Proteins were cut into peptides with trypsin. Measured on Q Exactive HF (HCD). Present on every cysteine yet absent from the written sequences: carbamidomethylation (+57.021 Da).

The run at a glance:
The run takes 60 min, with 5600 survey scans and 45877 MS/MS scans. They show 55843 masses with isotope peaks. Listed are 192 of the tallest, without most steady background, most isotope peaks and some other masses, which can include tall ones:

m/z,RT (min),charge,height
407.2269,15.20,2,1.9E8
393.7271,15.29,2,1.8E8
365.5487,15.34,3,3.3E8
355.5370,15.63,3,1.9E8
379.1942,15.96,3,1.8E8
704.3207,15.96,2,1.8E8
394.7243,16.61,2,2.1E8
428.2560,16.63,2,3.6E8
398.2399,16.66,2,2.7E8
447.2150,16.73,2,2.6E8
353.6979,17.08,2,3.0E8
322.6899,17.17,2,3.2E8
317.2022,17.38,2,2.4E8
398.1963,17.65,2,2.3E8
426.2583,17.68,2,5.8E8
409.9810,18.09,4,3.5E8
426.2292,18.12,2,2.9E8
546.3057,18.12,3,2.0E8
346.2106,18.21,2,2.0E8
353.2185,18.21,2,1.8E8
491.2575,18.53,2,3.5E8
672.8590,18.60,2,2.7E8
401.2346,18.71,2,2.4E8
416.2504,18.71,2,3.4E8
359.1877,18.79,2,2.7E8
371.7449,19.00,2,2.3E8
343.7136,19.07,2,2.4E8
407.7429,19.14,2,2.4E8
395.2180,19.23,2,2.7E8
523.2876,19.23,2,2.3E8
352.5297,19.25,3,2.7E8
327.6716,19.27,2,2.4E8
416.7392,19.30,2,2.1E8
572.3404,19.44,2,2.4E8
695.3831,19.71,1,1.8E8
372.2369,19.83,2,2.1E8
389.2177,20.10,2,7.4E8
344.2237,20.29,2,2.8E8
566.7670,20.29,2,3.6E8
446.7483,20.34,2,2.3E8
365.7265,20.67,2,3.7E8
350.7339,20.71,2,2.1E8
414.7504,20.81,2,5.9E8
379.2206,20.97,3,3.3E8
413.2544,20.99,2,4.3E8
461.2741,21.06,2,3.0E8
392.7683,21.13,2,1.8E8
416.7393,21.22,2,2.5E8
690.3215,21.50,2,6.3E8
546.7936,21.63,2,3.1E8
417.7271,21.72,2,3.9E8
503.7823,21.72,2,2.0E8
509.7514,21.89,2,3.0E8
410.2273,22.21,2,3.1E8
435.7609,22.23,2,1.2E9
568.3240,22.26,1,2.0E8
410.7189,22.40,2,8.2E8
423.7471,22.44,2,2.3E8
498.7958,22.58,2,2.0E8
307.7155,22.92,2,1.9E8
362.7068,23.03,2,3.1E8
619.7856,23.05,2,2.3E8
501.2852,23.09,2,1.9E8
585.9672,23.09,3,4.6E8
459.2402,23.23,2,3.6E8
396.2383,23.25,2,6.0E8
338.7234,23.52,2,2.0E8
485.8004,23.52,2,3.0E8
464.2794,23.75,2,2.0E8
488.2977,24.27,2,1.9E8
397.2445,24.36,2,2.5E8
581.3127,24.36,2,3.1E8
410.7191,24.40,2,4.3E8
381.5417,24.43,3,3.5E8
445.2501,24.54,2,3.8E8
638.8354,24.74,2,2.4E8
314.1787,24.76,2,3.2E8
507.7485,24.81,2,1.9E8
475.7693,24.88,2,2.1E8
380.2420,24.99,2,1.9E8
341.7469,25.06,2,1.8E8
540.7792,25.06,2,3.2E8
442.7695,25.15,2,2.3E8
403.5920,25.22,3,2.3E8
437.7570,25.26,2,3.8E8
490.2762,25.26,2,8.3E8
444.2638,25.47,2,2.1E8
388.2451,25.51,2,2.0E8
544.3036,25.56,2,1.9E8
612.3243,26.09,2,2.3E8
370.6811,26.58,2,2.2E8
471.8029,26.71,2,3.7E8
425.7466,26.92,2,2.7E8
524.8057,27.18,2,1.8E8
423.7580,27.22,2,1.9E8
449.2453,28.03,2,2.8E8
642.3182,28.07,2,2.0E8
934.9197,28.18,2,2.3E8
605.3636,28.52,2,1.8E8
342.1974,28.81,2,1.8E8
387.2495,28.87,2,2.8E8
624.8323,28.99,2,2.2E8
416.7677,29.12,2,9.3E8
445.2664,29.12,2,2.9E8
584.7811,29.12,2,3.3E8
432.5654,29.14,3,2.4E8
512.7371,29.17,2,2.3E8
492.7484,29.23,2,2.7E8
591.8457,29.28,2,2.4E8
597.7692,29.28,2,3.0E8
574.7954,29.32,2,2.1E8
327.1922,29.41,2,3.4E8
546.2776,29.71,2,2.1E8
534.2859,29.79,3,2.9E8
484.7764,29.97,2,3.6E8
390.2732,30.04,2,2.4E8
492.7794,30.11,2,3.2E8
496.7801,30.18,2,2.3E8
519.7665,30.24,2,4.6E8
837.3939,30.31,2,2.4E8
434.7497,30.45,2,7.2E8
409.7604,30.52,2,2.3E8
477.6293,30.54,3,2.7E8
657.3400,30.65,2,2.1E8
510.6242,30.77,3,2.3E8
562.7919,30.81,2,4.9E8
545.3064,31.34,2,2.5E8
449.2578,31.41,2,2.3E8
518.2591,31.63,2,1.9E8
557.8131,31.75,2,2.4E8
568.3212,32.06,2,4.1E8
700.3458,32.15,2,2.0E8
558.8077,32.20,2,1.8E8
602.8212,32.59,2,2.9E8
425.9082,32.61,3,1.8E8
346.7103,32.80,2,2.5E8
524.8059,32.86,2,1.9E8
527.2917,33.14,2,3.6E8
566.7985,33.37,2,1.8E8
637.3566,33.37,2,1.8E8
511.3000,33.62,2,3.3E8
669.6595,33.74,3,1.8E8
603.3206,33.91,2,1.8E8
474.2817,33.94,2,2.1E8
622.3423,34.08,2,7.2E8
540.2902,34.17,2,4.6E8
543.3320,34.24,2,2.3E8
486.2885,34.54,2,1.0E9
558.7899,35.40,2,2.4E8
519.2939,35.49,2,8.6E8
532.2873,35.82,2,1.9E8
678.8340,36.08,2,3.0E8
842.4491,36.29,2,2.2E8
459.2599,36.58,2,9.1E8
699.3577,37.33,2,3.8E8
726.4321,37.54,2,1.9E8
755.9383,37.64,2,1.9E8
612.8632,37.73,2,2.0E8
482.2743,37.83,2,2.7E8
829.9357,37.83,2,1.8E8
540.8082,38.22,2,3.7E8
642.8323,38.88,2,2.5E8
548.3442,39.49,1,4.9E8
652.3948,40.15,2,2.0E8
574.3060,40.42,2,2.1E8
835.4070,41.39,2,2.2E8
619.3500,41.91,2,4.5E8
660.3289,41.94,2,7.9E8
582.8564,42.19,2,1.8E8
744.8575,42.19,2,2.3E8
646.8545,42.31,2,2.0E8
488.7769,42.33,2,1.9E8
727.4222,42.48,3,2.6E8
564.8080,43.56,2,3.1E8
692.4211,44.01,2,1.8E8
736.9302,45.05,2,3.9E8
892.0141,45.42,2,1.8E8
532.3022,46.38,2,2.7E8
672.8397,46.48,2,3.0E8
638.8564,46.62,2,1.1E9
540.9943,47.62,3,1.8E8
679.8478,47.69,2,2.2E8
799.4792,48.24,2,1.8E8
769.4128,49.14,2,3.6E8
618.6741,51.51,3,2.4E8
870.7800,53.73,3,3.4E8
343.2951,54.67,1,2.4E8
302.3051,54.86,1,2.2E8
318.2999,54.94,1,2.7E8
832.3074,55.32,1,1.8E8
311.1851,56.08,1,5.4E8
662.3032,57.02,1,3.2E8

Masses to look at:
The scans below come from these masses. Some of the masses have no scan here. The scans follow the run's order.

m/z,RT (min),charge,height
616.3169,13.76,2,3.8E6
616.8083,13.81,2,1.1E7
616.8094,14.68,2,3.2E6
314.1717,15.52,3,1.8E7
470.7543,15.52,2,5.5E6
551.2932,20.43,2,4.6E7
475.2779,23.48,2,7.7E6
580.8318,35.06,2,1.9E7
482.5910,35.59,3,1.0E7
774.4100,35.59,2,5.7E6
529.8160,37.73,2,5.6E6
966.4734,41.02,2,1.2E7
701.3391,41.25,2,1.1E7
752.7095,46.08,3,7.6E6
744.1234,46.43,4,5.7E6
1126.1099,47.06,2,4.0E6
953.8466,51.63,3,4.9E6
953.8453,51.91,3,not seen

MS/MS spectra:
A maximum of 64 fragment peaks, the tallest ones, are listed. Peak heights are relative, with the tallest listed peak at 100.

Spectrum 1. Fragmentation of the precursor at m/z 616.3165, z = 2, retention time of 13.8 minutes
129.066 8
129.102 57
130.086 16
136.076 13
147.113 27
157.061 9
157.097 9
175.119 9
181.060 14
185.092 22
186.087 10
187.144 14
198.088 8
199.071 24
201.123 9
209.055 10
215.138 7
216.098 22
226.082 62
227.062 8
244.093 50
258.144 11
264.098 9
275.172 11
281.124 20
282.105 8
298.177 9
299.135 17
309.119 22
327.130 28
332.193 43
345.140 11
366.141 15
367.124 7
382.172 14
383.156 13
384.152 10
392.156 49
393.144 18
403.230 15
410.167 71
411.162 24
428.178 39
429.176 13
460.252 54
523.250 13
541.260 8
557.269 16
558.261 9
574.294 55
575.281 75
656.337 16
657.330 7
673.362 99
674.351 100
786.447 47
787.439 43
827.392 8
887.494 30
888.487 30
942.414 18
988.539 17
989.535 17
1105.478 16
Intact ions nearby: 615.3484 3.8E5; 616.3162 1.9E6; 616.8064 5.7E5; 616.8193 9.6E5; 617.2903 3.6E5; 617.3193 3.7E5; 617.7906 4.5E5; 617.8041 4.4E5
Interpreted peaks: y1 +K 147.113, y2 +Q 275.172, y3 +G 332.193, y4 +A 403.230, y5 +G 460.252, y6 +N 574.294, y7 +V 673.362, y8 +I 786.447, y9 +T 887.494, y10 +T 988.539, b2 +EN 244.093, b3 +T 345.140, y1-H2O 129.102, y1-NH3 130.086, y2-NH3 258.144, y6-NH3 557.269, y7-NH3 656.337, b2-H2O 226.082, b3-H2O 327.130, b4-H2O 428.178, b5-H2O 541.260, a2 216.098, int. GA 129.066, int. GQ 186.087, int. TI-CO 187.144, int. TI 215.138, y10 13C 989.535
Peptide call: ENTTIVNGAGQK (prob. 99%)

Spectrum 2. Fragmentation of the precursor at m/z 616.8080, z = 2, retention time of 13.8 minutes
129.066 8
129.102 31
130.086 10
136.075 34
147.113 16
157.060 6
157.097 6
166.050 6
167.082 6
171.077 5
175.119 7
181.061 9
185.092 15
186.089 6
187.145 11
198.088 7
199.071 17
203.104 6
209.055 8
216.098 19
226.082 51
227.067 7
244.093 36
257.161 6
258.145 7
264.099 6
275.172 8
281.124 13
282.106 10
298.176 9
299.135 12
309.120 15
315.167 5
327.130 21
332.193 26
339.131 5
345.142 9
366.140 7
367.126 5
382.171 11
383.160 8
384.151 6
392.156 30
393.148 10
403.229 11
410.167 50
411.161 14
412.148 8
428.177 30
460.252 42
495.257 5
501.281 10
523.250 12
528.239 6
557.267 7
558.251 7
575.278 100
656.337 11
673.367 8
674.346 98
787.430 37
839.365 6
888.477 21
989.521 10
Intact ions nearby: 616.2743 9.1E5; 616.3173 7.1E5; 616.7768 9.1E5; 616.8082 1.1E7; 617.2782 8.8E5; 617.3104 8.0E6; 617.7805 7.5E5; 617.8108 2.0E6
Compared with scan 1, the neutral mass is about 0.98 Da heavier. The peaks in common include scan 1's b2, b3, y1, y2, y3, y4 and y5. Moved by the same mass: scan 1's y6 to 575.278, y7 to 674.346, y8 to 787.430, y9 to 888.477, y10 to 989.521.
Interpreted peaks: y1 +K 147.113, y2 +Q 275.172, y3 +G 332.193, y4 +A 403.229, y5 +G 460.252, y6 +N(+0.98) 575.278, y7 +V 674.346, y8 +I 787.430, y9 +T 888.477, y10 +T 989.521, b2 +EN 244.093, b3 +T 345.142, y1-H2O 129.102, y1-NH3 130.086, y2-H2O 257.161, y2-NH3 258.145, y3-NH3 315.167, y6-NH3 558.251, b2-H2O 226.082, b2-NH3 227.067, b3-H2O 327.130, b4-H2O 428.177, a2 216.098, int. GA 129.066, int. TT-H2O 185.092, int. GQ 186.089, int. TT 203.104
Peptide call: ENTTIVN(+0.98)GAGQK (prob. 99%)

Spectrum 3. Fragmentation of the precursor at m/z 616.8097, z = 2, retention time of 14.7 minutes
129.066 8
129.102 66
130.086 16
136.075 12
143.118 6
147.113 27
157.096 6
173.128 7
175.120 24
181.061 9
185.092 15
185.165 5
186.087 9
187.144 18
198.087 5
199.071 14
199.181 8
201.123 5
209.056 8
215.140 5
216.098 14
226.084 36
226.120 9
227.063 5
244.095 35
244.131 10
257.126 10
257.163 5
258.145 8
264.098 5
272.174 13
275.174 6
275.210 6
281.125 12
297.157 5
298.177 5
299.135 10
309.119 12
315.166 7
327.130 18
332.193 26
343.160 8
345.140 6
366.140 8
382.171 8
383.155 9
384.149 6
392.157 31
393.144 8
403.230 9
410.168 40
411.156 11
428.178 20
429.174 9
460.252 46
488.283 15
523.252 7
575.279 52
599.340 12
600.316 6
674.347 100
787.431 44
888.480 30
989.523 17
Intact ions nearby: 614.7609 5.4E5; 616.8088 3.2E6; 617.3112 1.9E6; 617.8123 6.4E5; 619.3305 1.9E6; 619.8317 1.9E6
The same precursor as scan 2. Shared peaks include scan 2's y3, y4, y5, y6, y7, y8, y9 and y10.
Interpreted peaks: y1 +K 147.113, y2 +Q 275.174, y3 +G 332.193, y4 +A 403.230, y5 +G 460.252, y6 +N(+0.98) 575.279, y7 +V 674.347, y8 +I 787.431, y9 +T 888.480, y10 +T 989.523, b2 +EN 244.095, b3 +T 345.140, y1-H2O 129.102, y1-NH3 130.086, y2-H2O 257.163, y2-NH3 258.145, y3-NH3 315.166, b2-H2O 226.084, b2-NH3 227.063, b3-H2O 327.130, b4-H2O 428.178, a2 216.098, int. GA 129.066, int. GQ 186.087, int. TI-CO 187.144, int. TI 215.140, int. AGQ 257.126, int. VN(+0.98)GA 343.160
Peptide call: ENTTIVN(+0.98)GAGQK (prob. 99%)

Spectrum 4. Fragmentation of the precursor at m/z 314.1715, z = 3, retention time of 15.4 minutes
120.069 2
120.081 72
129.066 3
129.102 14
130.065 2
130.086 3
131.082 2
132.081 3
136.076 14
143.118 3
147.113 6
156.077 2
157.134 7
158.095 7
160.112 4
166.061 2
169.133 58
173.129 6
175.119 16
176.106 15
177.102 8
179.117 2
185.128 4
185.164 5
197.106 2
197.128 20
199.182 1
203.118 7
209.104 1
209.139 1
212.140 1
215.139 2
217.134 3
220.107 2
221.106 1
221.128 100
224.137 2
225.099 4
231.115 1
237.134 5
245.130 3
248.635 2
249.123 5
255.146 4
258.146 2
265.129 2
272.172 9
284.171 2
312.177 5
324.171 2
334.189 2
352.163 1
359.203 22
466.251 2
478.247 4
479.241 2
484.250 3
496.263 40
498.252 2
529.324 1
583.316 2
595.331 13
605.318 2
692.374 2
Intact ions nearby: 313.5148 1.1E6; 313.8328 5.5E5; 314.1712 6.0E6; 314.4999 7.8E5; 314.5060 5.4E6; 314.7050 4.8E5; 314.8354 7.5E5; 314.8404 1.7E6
Interpreted peaks: y1 +R 175.119, y2 +P 272.172, y3 +S 359.203, y4 +H 496.263, y4 2+ 248.635, y5 +V 595.331, b2 +TF 249.123, y2-NH3 255.146, y4-NH3 479.241, b2-H2O 231.115, a2 221.128, int. PV-CO 169.133, int. PV 197.128, int. VH-CO 209.139, int. FP-CO 217.134, int. HS 225.099, int. VH 237.134, int. FP 245.130, int. PVH 334.189, imm F 120.081
Peptide call: TFPVHSPR (prob. 99%)

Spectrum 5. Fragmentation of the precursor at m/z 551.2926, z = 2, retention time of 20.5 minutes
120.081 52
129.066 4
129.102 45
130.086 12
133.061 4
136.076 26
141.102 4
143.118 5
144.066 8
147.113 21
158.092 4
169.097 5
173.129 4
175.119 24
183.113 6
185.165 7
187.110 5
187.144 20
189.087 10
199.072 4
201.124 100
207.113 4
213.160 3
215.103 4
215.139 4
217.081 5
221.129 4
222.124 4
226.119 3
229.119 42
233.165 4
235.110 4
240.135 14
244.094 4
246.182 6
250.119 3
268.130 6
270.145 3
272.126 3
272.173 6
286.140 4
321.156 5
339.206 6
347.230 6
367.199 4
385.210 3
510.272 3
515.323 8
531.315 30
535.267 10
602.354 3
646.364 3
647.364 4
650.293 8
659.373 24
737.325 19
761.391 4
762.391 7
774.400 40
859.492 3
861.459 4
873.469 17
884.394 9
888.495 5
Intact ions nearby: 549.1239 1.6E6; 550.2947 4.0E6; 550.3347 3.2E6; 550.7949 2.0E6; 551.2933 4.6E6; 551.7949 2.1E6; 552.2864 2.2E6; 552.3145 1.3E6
Interpreted peaks: y1 +K 147.113, y2 +V 246.182, y3 +T 347.230, y5 +PS 531.315, y6 +A 602.354, y7 +G 659.373, y8 +D 774.400, y9 +V 873.469, b2 +DL 229.119, y1-H2O 129.102, y1-NH3 130.086, a2 201.124, int. GA 129.066, int. AP-CO 141.102, int. AP 169.097, int. LV-CO 185.165, int. VD-CO 187.110, int. ST 189.087, int. LV 213.160, int. VD 215.103, int. GAP 226.119, int. DGA 244.094, int. PST-H2O 268.130, int. VDG 272.126, int. PST 286.140, int. LVDG 385.210
Peptide call: DLVDGAPSTVK (prob. 99%)

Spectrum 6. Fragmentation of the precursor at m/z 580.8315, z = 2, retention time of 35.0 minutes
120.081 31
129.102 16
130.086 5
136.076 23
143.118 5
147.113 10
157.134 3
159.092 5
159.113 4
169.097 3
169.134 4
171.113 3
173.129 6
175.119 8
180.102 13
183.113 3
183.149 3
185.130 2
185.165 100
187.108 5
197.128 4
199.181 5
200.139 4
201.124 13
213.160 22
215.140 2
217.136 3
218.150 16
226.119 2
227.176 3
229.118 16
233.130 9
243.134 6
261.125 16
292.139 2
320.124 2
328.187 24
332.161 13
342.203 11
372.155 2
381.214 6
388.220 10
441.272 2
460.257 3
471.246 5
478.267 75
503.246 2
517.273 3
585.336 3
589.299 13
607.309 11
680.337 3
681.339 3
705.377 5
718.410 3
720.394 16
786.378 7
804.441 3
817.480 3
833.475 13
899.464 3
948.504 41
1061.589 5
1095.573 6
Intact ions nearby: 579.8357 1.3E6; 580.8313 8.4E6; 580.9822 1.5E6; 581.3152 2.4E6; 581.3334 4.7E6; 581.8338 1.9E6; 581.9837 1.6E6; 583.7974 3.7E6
Interpreted peaks: y1 +K 147.113, y2 +A 218.150, y3 +Y 381.214, y4 +P 478.267, y5 +E 607.309, y6 +L 720.394, y7 +L 833.475, y8 +D 948.504, y9 +I 1061.589, b2 +VI 213.160, b3 +D 328.187, b4 +L 441.272, y1-H2O 129.102, y1-NH3 130.086, y2-H2O 200.139, y2-NH3 201.124, y4-H2O 460.257, y5-H2O 589.299, a2 185.165, int. LL-CO 199.181, int. LE-CO 215.140, int. LL 227.176, int. ID 229.118, int. PY-CO 233.130, int. LE 243.134, int. PY 261.125, int. PYA 332.161, int. IDL 342.203, int. DLLE 471.246, imm Y 136.076
Peptide call: VIDLLEPYAK (prob. 99%)

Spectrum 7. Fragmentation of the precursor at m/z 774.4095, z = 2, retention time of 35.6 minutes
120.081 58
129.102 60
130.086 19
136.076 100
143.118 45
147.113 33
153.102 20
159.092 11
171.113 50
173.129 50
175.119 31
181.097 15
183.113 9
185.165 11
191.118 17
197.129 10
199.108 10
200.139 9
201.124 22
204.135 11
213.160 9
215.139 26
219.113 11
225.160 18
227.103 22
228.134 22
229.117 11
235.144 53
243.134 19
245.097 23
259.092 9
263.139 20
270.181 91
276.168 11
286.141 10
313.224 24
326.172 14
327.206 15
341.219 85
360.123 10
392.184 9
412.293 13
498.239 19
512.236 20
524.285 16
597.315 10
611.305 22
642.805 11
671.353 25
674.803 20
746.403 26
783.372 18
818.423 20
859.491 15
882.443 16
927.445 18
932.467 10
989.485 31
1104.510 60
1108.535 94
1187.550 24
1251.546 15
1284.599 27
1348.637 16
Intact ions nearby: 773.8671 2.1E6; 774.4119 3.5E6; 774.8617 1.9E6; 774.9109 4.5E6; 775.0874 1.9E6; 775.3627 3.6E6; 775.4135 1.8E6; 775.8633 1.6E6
Interpreted peaks: y1 +K 147.113, y2 +G 204.135, y4 +YM 498.239, y7 +GEV 783.372, y8 +V 882.443, y10 +PE 1108.535, b2 +GI 171.113, b3 +V 270.181, b4 +A 341.219, y1-H2O 129.102, y1-NH3 130.086, b2-H2O 153.102, a2 143.118, a4 313.224, int. EVG 286.141, int. VPE 326.172, int. EVY 392.184, int. PEVGE 512.236, int. PEVGEV 611.305, imm Y 136.076
Peptide call: GIVAVPEVGEVYMGK (prob. 99%)
Probable second peptide in the scan: TVPM(+15.99)DGNFFTFTR, 2+, precursor 774.86. Ions: y1 175.119, b2 201.124, y2 276.168, y4 524.285, y5 671.353, y6 818.423, y7 932.467, y8 989.485, y9 1104.510, y10 1251.546

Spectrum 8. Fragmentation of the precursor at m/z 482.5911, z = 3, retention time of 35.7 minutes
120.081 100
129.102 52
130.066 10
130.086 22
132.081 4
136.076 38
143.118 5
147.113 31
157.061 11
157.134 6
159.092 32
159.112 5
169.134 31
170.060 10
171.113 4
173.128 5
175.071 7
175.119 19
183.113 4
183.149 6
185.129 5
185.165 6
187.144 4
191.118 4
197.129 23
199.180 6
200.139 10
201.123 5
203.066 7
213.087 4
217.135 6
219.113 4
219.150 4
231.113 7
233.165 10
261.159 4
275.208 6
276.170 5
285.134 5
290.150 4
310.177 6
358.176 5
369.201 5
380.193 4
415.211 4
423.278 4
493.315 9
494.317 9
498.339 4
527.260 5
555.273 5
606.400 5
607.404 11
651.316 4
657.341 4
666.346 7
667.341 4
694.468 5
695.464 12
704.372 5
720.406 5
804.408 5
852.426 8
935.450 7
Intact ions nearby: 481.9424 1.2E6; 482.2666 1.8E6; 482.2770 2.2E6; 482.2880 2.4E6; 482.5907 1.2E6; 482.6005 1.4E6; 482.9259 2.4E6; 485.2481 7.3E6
Interpreted peaks: none made
Peptide call: not identified

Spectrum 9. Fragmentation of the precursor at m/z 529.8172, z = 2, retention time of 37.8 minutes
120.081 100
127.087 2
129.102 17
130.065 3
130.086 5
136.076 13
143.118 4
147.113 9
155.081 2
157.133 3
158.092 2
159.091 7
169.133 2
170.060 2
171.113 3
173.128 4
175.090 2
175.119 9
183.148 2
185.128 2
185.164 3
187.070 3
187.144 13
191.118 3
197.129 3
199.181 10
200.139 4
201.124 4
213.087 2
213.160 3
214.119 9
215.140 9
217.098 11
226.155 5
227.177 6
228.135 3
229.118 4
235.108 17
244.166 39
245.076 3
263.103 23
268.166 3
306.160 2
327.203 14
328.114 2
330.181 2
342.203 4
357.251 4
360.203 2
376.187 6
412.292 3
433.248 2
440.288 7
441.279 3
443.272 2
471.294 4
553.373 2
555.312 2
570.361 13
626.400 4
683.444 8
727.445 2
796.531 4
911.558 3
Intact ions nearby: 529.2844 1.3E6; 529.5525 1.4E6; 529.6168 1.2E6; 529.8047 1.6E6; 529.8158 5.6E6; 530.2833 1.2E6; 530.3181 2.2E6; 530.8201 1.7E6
Interpreted peaks: y1 +K 147.113, y2 +P 244.166, y3 +I 357.251, y4 +N 471.294, y5 +V 570.361, y6 +I 683.444, y7 +L 796.531, y8 +D 911.558, b2 +FD 263.103, b3 +L 376.187, y1-H2O 129.102, y1-NH3 130.086, y2-H2O 226.155, a2 235.108, int. IV-CO 185.164, int. LI-CO 199.181, int. NI-CO 200.139, int. DL-CO 201.124, int. IV 213.160, int. VN 214.119, int. LI 227.177, int. NI 228.135, int. DL 229.118, int. IVN 327.203, int. DLI 342.203, int. LIVN 440.288, imm F 120.081
Peptide call: FDLIVNIPK (prob. 99%)

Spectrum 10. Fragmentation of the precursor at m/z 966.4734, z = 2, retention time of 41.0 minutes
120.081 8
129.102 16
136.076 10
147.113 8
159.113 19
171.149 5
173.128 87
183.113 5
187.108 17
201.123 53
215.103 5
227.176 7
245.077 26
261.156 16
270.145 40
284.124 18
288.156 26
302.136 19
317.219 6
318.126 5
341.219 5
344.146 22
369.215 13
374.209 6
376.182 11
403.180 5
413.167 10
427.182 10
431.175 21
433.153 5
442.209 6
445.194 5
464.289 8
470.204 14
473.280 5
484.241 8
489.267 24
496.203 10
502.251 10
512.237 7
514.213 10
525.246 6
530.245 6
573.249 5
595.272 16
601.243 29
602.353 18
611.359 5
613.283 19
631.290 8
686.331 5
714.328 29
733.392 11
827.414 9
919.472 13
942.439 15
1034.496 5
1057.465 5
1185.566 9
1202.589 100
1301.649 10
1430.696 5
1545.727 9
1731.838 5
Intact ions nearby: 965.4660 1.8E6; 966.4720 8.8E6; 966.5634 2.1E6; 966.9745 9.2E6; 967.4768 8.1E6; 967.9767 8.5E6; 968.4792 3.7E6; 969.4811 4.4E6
Interpreted peaks: y1 +K 147.113, y2 +N 261.156, y3 +D 376.182, y4 +L 489.267, y5 +I 602.353, y6 +M 733.392, y7 +W 919.472, y8 +D 1034.496, y10 +PA 1202.589, y11 +V 1301.649, y12 +E 1430.696, y13 +D 1545.727, y15 +SV 1731.838, b2 +TV 201.123, b3 +S 288.156, b5 +VD 502.251, b6 +E 631.290, b8 +VP 827.414, y1-H2O 129.102, y10-NH3 1185.566, b2-H2O 183.113, b3-H2O 270.145, b4-H2O 369.215, b5-H2O 484.241, b6-H2O 613.283, a2 173.128, int. VS-CO 159.113, int. VS 187.108, int. VD 215.103, int. IL 227.176, int. DE 245.077, int. PAD 284.124, int. SVD 302.136, int. WM 318.126, int. VDE 344.146, int. SVDE 431.175, int. DWM 433.153, int. PADW 470.204, int. PADWM 601.243, int. PADWMI 714.328
Peptide call: TVSVDEVPADWMILDNK (prob. 99%)

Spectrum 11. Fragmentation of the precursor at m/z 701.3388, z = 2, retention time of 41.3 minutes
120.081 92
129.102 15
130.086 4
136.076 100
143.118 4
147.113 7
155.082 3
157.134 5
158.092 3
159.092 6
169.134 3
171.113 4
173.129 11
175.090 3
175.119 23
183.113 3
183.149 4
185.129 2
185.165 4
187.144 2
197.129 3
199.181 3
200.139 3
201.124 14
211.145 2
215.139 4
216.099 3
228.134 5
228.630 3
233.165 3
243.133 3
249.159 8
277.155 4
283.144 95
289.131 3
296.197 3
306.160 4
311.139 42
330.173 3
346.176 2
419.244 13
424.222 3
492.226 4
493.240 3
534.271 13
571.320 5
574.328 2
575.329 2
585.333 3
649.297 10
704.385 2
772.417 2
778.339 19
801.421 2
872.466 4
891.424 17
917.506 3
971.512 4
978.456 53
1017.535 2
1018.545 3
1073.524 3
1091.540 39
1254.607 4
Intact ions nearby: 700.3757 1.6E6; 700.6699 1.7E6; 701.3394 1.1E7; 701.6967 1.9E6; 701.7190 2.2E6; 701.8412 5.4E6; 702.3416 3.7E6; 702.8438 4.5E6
Interpreted peaks: y1 +R 175.119, y2 +M 306.160, y3 +L 419.244, y4 +D 534.271, y5 +D 649.297, y6 +E 778.339, y7 +L 891.424, y8 +S 978.456, y9 +L 1091.540, y10 +Y 1254.607, b2 +FY 311.139, b3 +L 424.222, y1-NH3 158.092, y2-NH3 289.131, y9-H2O 1073.524, b4-H2O 493.240, a2 283.144, int. LS-CO 173.129, int. LS-H2O 183.113, int. LS 201.124, int. LE-CO 215.139, int. LE 243.133, int. YL-CO 249.159, int. YL 277.155, imm F 120.081, imm Y 136.076
Peptide call: FYLSLEDDLMR (prob. 99%)

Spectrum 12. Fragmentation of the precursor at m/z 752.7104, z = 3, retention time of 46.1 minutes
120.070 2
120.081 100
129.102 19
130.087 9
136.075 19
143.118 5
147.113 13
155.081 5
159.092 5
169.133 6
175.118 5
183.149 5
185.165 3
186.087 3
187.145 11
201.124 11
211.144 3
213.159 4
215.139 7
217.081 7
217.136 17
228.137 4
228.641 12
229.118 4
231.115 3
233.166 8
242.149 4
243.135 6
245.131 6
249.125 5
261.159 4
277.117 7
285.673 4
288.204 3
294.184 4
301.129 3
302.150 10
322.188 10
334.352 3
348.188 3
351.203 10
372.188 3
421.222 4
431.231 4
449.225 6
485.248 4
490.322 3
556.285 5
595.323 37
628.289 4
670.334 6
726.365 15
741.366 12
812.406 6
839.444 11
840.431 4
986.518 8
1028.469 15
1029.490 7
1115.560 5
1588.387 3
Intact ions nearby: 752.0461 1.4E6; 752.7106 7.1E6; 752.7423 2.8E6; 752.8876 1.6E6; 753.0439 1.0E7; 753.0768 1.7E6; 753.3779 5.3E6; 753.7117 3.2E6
Interpreted peaks: y1 +K 147.113, y2 +F 294.184, y3 +G 351.203, y5 +PF 595.323, y6 +M 726.365, y7 +L 839.444, y8 +F 986.518, y9 +E 1115.560, b3 +LAH 322.188, b4 +Y 485.248, b5 +A 556.285, b6 +N 670.334, b7 +A 741.366, b8 +A 812.406, b10 +TD 1028.469, y1-H2O 129.102, y1-NH3 130.087, int. AN 186.087, int. DI-CO 201.124, int. IE-CO 215.139, int. TD 217.081, int. LM-CO 217.136, int. DI 229.118, int. FL-CO 233.166, int. IE 243.135, int. LM 245.131, int. EF-CO 249.125, int. FL 261.159, int. EF 277.117, int. HY 301.129, int. PFG 302.150, imm F 120.081, imm Y 136.075
Peptide call: LAHYANAATDIEFLMPFGFK (prob. 99%)

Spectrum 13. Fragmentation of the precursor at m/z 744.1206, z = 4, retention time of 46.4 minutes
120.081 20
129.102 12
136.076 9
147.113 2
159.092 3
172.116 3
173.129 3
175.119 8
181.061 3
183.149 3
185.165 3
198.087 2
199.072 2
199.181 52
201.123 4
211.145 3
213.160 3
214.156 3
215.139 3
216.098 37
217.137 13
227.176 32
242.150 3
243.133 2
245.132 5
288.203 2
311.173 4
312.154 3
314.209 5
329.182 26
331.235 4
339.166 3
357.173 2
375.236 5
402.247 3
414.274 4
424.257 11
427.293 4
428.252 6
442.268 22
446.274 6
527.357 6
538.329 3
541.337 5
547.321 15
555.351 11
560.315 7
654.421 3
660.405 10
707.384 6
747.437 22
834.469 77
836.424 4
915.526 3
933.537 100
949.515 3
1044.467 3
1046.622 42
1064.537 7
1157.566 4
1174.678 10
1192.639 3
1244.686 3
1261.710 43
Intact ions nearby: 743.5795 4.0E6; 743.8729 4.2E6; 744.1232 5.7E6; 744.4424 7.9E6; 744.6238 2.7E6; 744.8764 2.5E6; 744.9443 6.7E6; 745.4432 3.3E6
Interpreted peaks: y1 +R 175.119, y2 +L 288.203, y4 +GG 402.247, y6 +GT 560.315, y7 +F 707.384, y8 +E 836.424, y9 +L 949.515, y10 +D 1064.537, y11 +K 1192.639, b2 +ML 245.132, b9 1044.467, a2 217.137, imm F 120.081, imm Y 136.076
Peptide call: MLENPDKTDLIEAFYKDLEFGTGGLR with an M+1 precursor (prob. 85%)

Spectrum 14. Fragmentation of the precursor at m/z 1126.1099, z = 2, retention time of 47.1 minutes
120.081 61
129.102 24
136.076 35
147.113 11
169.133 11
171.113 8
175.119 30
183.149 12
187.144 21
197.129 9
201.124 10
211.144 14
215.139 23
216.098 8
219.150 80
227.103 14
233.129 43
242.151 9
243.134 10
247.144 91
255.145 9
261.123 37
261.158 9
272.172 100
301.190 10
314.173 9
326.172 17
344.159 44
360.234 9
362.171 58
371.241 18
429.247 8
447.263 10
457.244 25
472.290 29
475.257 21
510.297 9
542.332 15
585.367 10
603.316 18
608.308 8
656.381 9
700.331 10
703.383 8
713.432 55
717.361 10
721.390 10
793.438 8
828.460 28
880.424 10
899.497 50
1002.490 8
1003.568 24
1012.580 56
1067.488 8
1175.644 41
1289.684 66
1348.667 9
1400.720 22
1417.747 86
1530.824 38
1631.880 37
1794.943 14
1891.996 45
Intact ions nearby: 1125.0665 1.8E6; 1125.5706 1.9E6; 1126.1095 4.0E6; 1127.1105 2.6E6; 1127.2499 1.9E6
Interpreted peaks: y1 +R 175.119, y2 +P 272.172, y3 +V 371.241, y4 +T 472.290, y6 +QI 713.432, y7 +D 828.460, y8 +A 899.497, y9 +L 1012.580, y10 +Y 1175.644, y11 +N 1289.684, y12 +Q 1417.747, y13 +I 1530.824, y14 +T 1631.880, y15 +Y 1794.943, y16 +P 1891.996, b2 +FV 247.144, b6 721.390, y2-NH3 255.145, y12-NH3 1400.720, b6-H2O 703.383, a2 219.150, int. VP-CO 169.133, int. LP-CO 183.149, int. TI-CO 187.144, int. VP 197.129, int. TV 201.124, int. LP 211.144, int. TI 215.139, int. PY-CO 233.129, int. IQ 242.151, int. PY 261.123, int. PYT-H2O 344.159, int. PYT 362.171, int. TIQN 457.244, int. LPYT 475.257, int. PYTIQ 603.316, int. PYTIQN 717.361, imm F 120.081, imm Y 136.076
Peptide call: FVLPYTIQNYLADQITVPR (prob. 99%)

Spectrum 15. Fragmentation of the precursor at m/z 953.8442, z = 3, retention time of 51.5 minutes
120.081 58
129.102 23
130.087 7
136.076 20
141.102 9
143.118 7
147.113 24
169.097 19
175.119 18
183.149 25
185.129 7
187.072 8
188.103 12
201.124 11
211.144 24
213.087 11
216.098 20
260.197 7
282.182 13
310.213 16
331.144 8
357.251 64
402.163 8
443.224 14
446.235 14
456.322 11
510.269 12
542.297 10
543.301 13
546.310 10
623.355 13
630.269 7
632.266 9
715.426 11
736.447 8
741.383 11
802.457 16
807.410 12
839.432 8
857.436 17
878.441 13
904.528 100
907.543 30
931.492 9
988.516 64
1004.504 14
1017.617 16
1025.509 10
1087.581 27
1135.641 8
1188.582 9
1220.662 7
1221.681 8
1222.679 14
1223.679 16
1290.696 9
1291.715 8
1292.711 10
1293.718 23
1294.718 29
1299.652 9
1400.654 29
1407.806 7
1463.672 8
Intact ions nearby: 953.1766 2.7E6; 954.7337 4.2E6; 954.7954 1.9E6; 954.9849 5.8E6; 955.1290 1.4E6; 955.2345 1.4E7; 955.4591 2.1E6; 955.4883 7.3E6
Interpreted peaks: y1 +R 175.119, y4 +AYT 510.269, y5 +I 623.355, y6 +I 736.447, y8 +PA 904.528, y9 +I 1017.617, y12 +ASD 1290.696, int. IPA 282.182, int. PLV 310.213, imm F 120.081, imm Y 136.076
Peptide call: DNPLVIGLGEGENFIASDIPAIIAYTR with an M+1 precursor (prob. 80%)

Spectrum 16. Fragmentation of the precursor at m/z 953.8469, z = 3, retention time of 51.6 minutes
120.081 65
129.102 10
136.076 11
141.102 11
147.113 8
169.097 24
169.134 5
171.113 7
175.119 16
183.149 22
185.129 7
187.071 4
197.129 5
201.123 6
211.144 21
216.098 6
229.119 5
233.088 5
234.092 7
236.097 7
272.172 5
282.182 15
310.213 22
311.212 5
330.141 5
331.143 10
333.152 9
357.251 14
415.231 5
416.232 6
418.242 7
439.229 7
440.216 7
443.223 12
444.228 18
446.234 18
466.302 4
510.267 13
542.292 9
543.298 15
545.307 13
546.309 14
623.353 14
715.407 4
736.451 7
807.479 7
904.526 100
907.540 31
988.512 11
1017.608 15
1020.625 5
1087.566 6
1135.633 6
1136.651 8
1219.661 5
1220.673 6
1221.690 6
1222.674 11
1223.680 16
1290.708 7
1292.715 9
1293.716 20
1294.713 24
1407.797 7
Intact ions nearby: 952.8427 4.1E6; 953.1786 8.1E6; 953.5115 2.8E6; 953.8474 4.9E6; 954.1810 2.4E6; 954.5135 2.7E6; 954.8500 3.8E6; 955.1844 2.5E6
Interpreted peaks: y1 +R 175.119, y3 +YT 439.229, y4 +A 510.267, y5 +I 623.353, y7 +AI 807.479, y8 +P 904.526, y9 +I 1017.608, y11 +SD 1219.661, y12 +A 1290.708, b4 440.216, int. IPA 282.182, int. PLV 310.213, int. PAIIA 466.302, imm F 120.081, imm Y 136.076, y11 13C 1220.673
Peptide call: DNPLVIGLGEGENFIASDIPAIIAYTR with an M+1 precursor (prob. 80%); else DNPLVIGLGEGEN(+0.98)FIASDIPAIIAYTR (prob. 5%)

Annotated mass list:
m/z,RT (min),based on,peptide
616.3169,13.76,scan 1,ENTTIVNGAGQK
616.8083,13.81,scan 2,ENTTIVN(+0.98)GAGQK
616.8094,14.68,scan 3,ENTTIVN(+0.98)GAGQK
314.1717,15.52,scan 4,TFPVHSPR
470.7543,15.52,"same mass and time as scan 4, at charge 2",TFPVHSPR
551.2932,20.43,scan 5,DLVDGAPSTVK
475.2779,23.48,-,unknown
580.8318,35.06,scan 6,VIDLLEPYAK
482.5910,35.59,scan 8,unknown
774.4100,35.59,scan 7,GIVAVPEVGEVYMGK
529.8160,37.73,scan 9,FDLIVNIPK
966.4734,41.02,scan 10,TVSVDEVPADWMILDNK
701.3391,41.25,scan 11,FYLSLEDDLMR
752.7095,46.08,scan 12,LAHYANAATDIEFLMPFGFK
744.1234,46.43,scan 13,MLENPDKTDLIEAFYKDLEFGTGGLR with an M+1 precursor
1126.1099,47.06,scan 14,FVLPYTIQNYLADQITVPR
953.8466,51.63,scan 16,DNPLVIGLGEGENFIASDIPAIIAYTR with an M+1 precursor (uncertain)
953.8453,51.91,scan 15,DNPLVIGLGEGENFIASDIPAIIAYTR with an M+1 precursor (uncertain)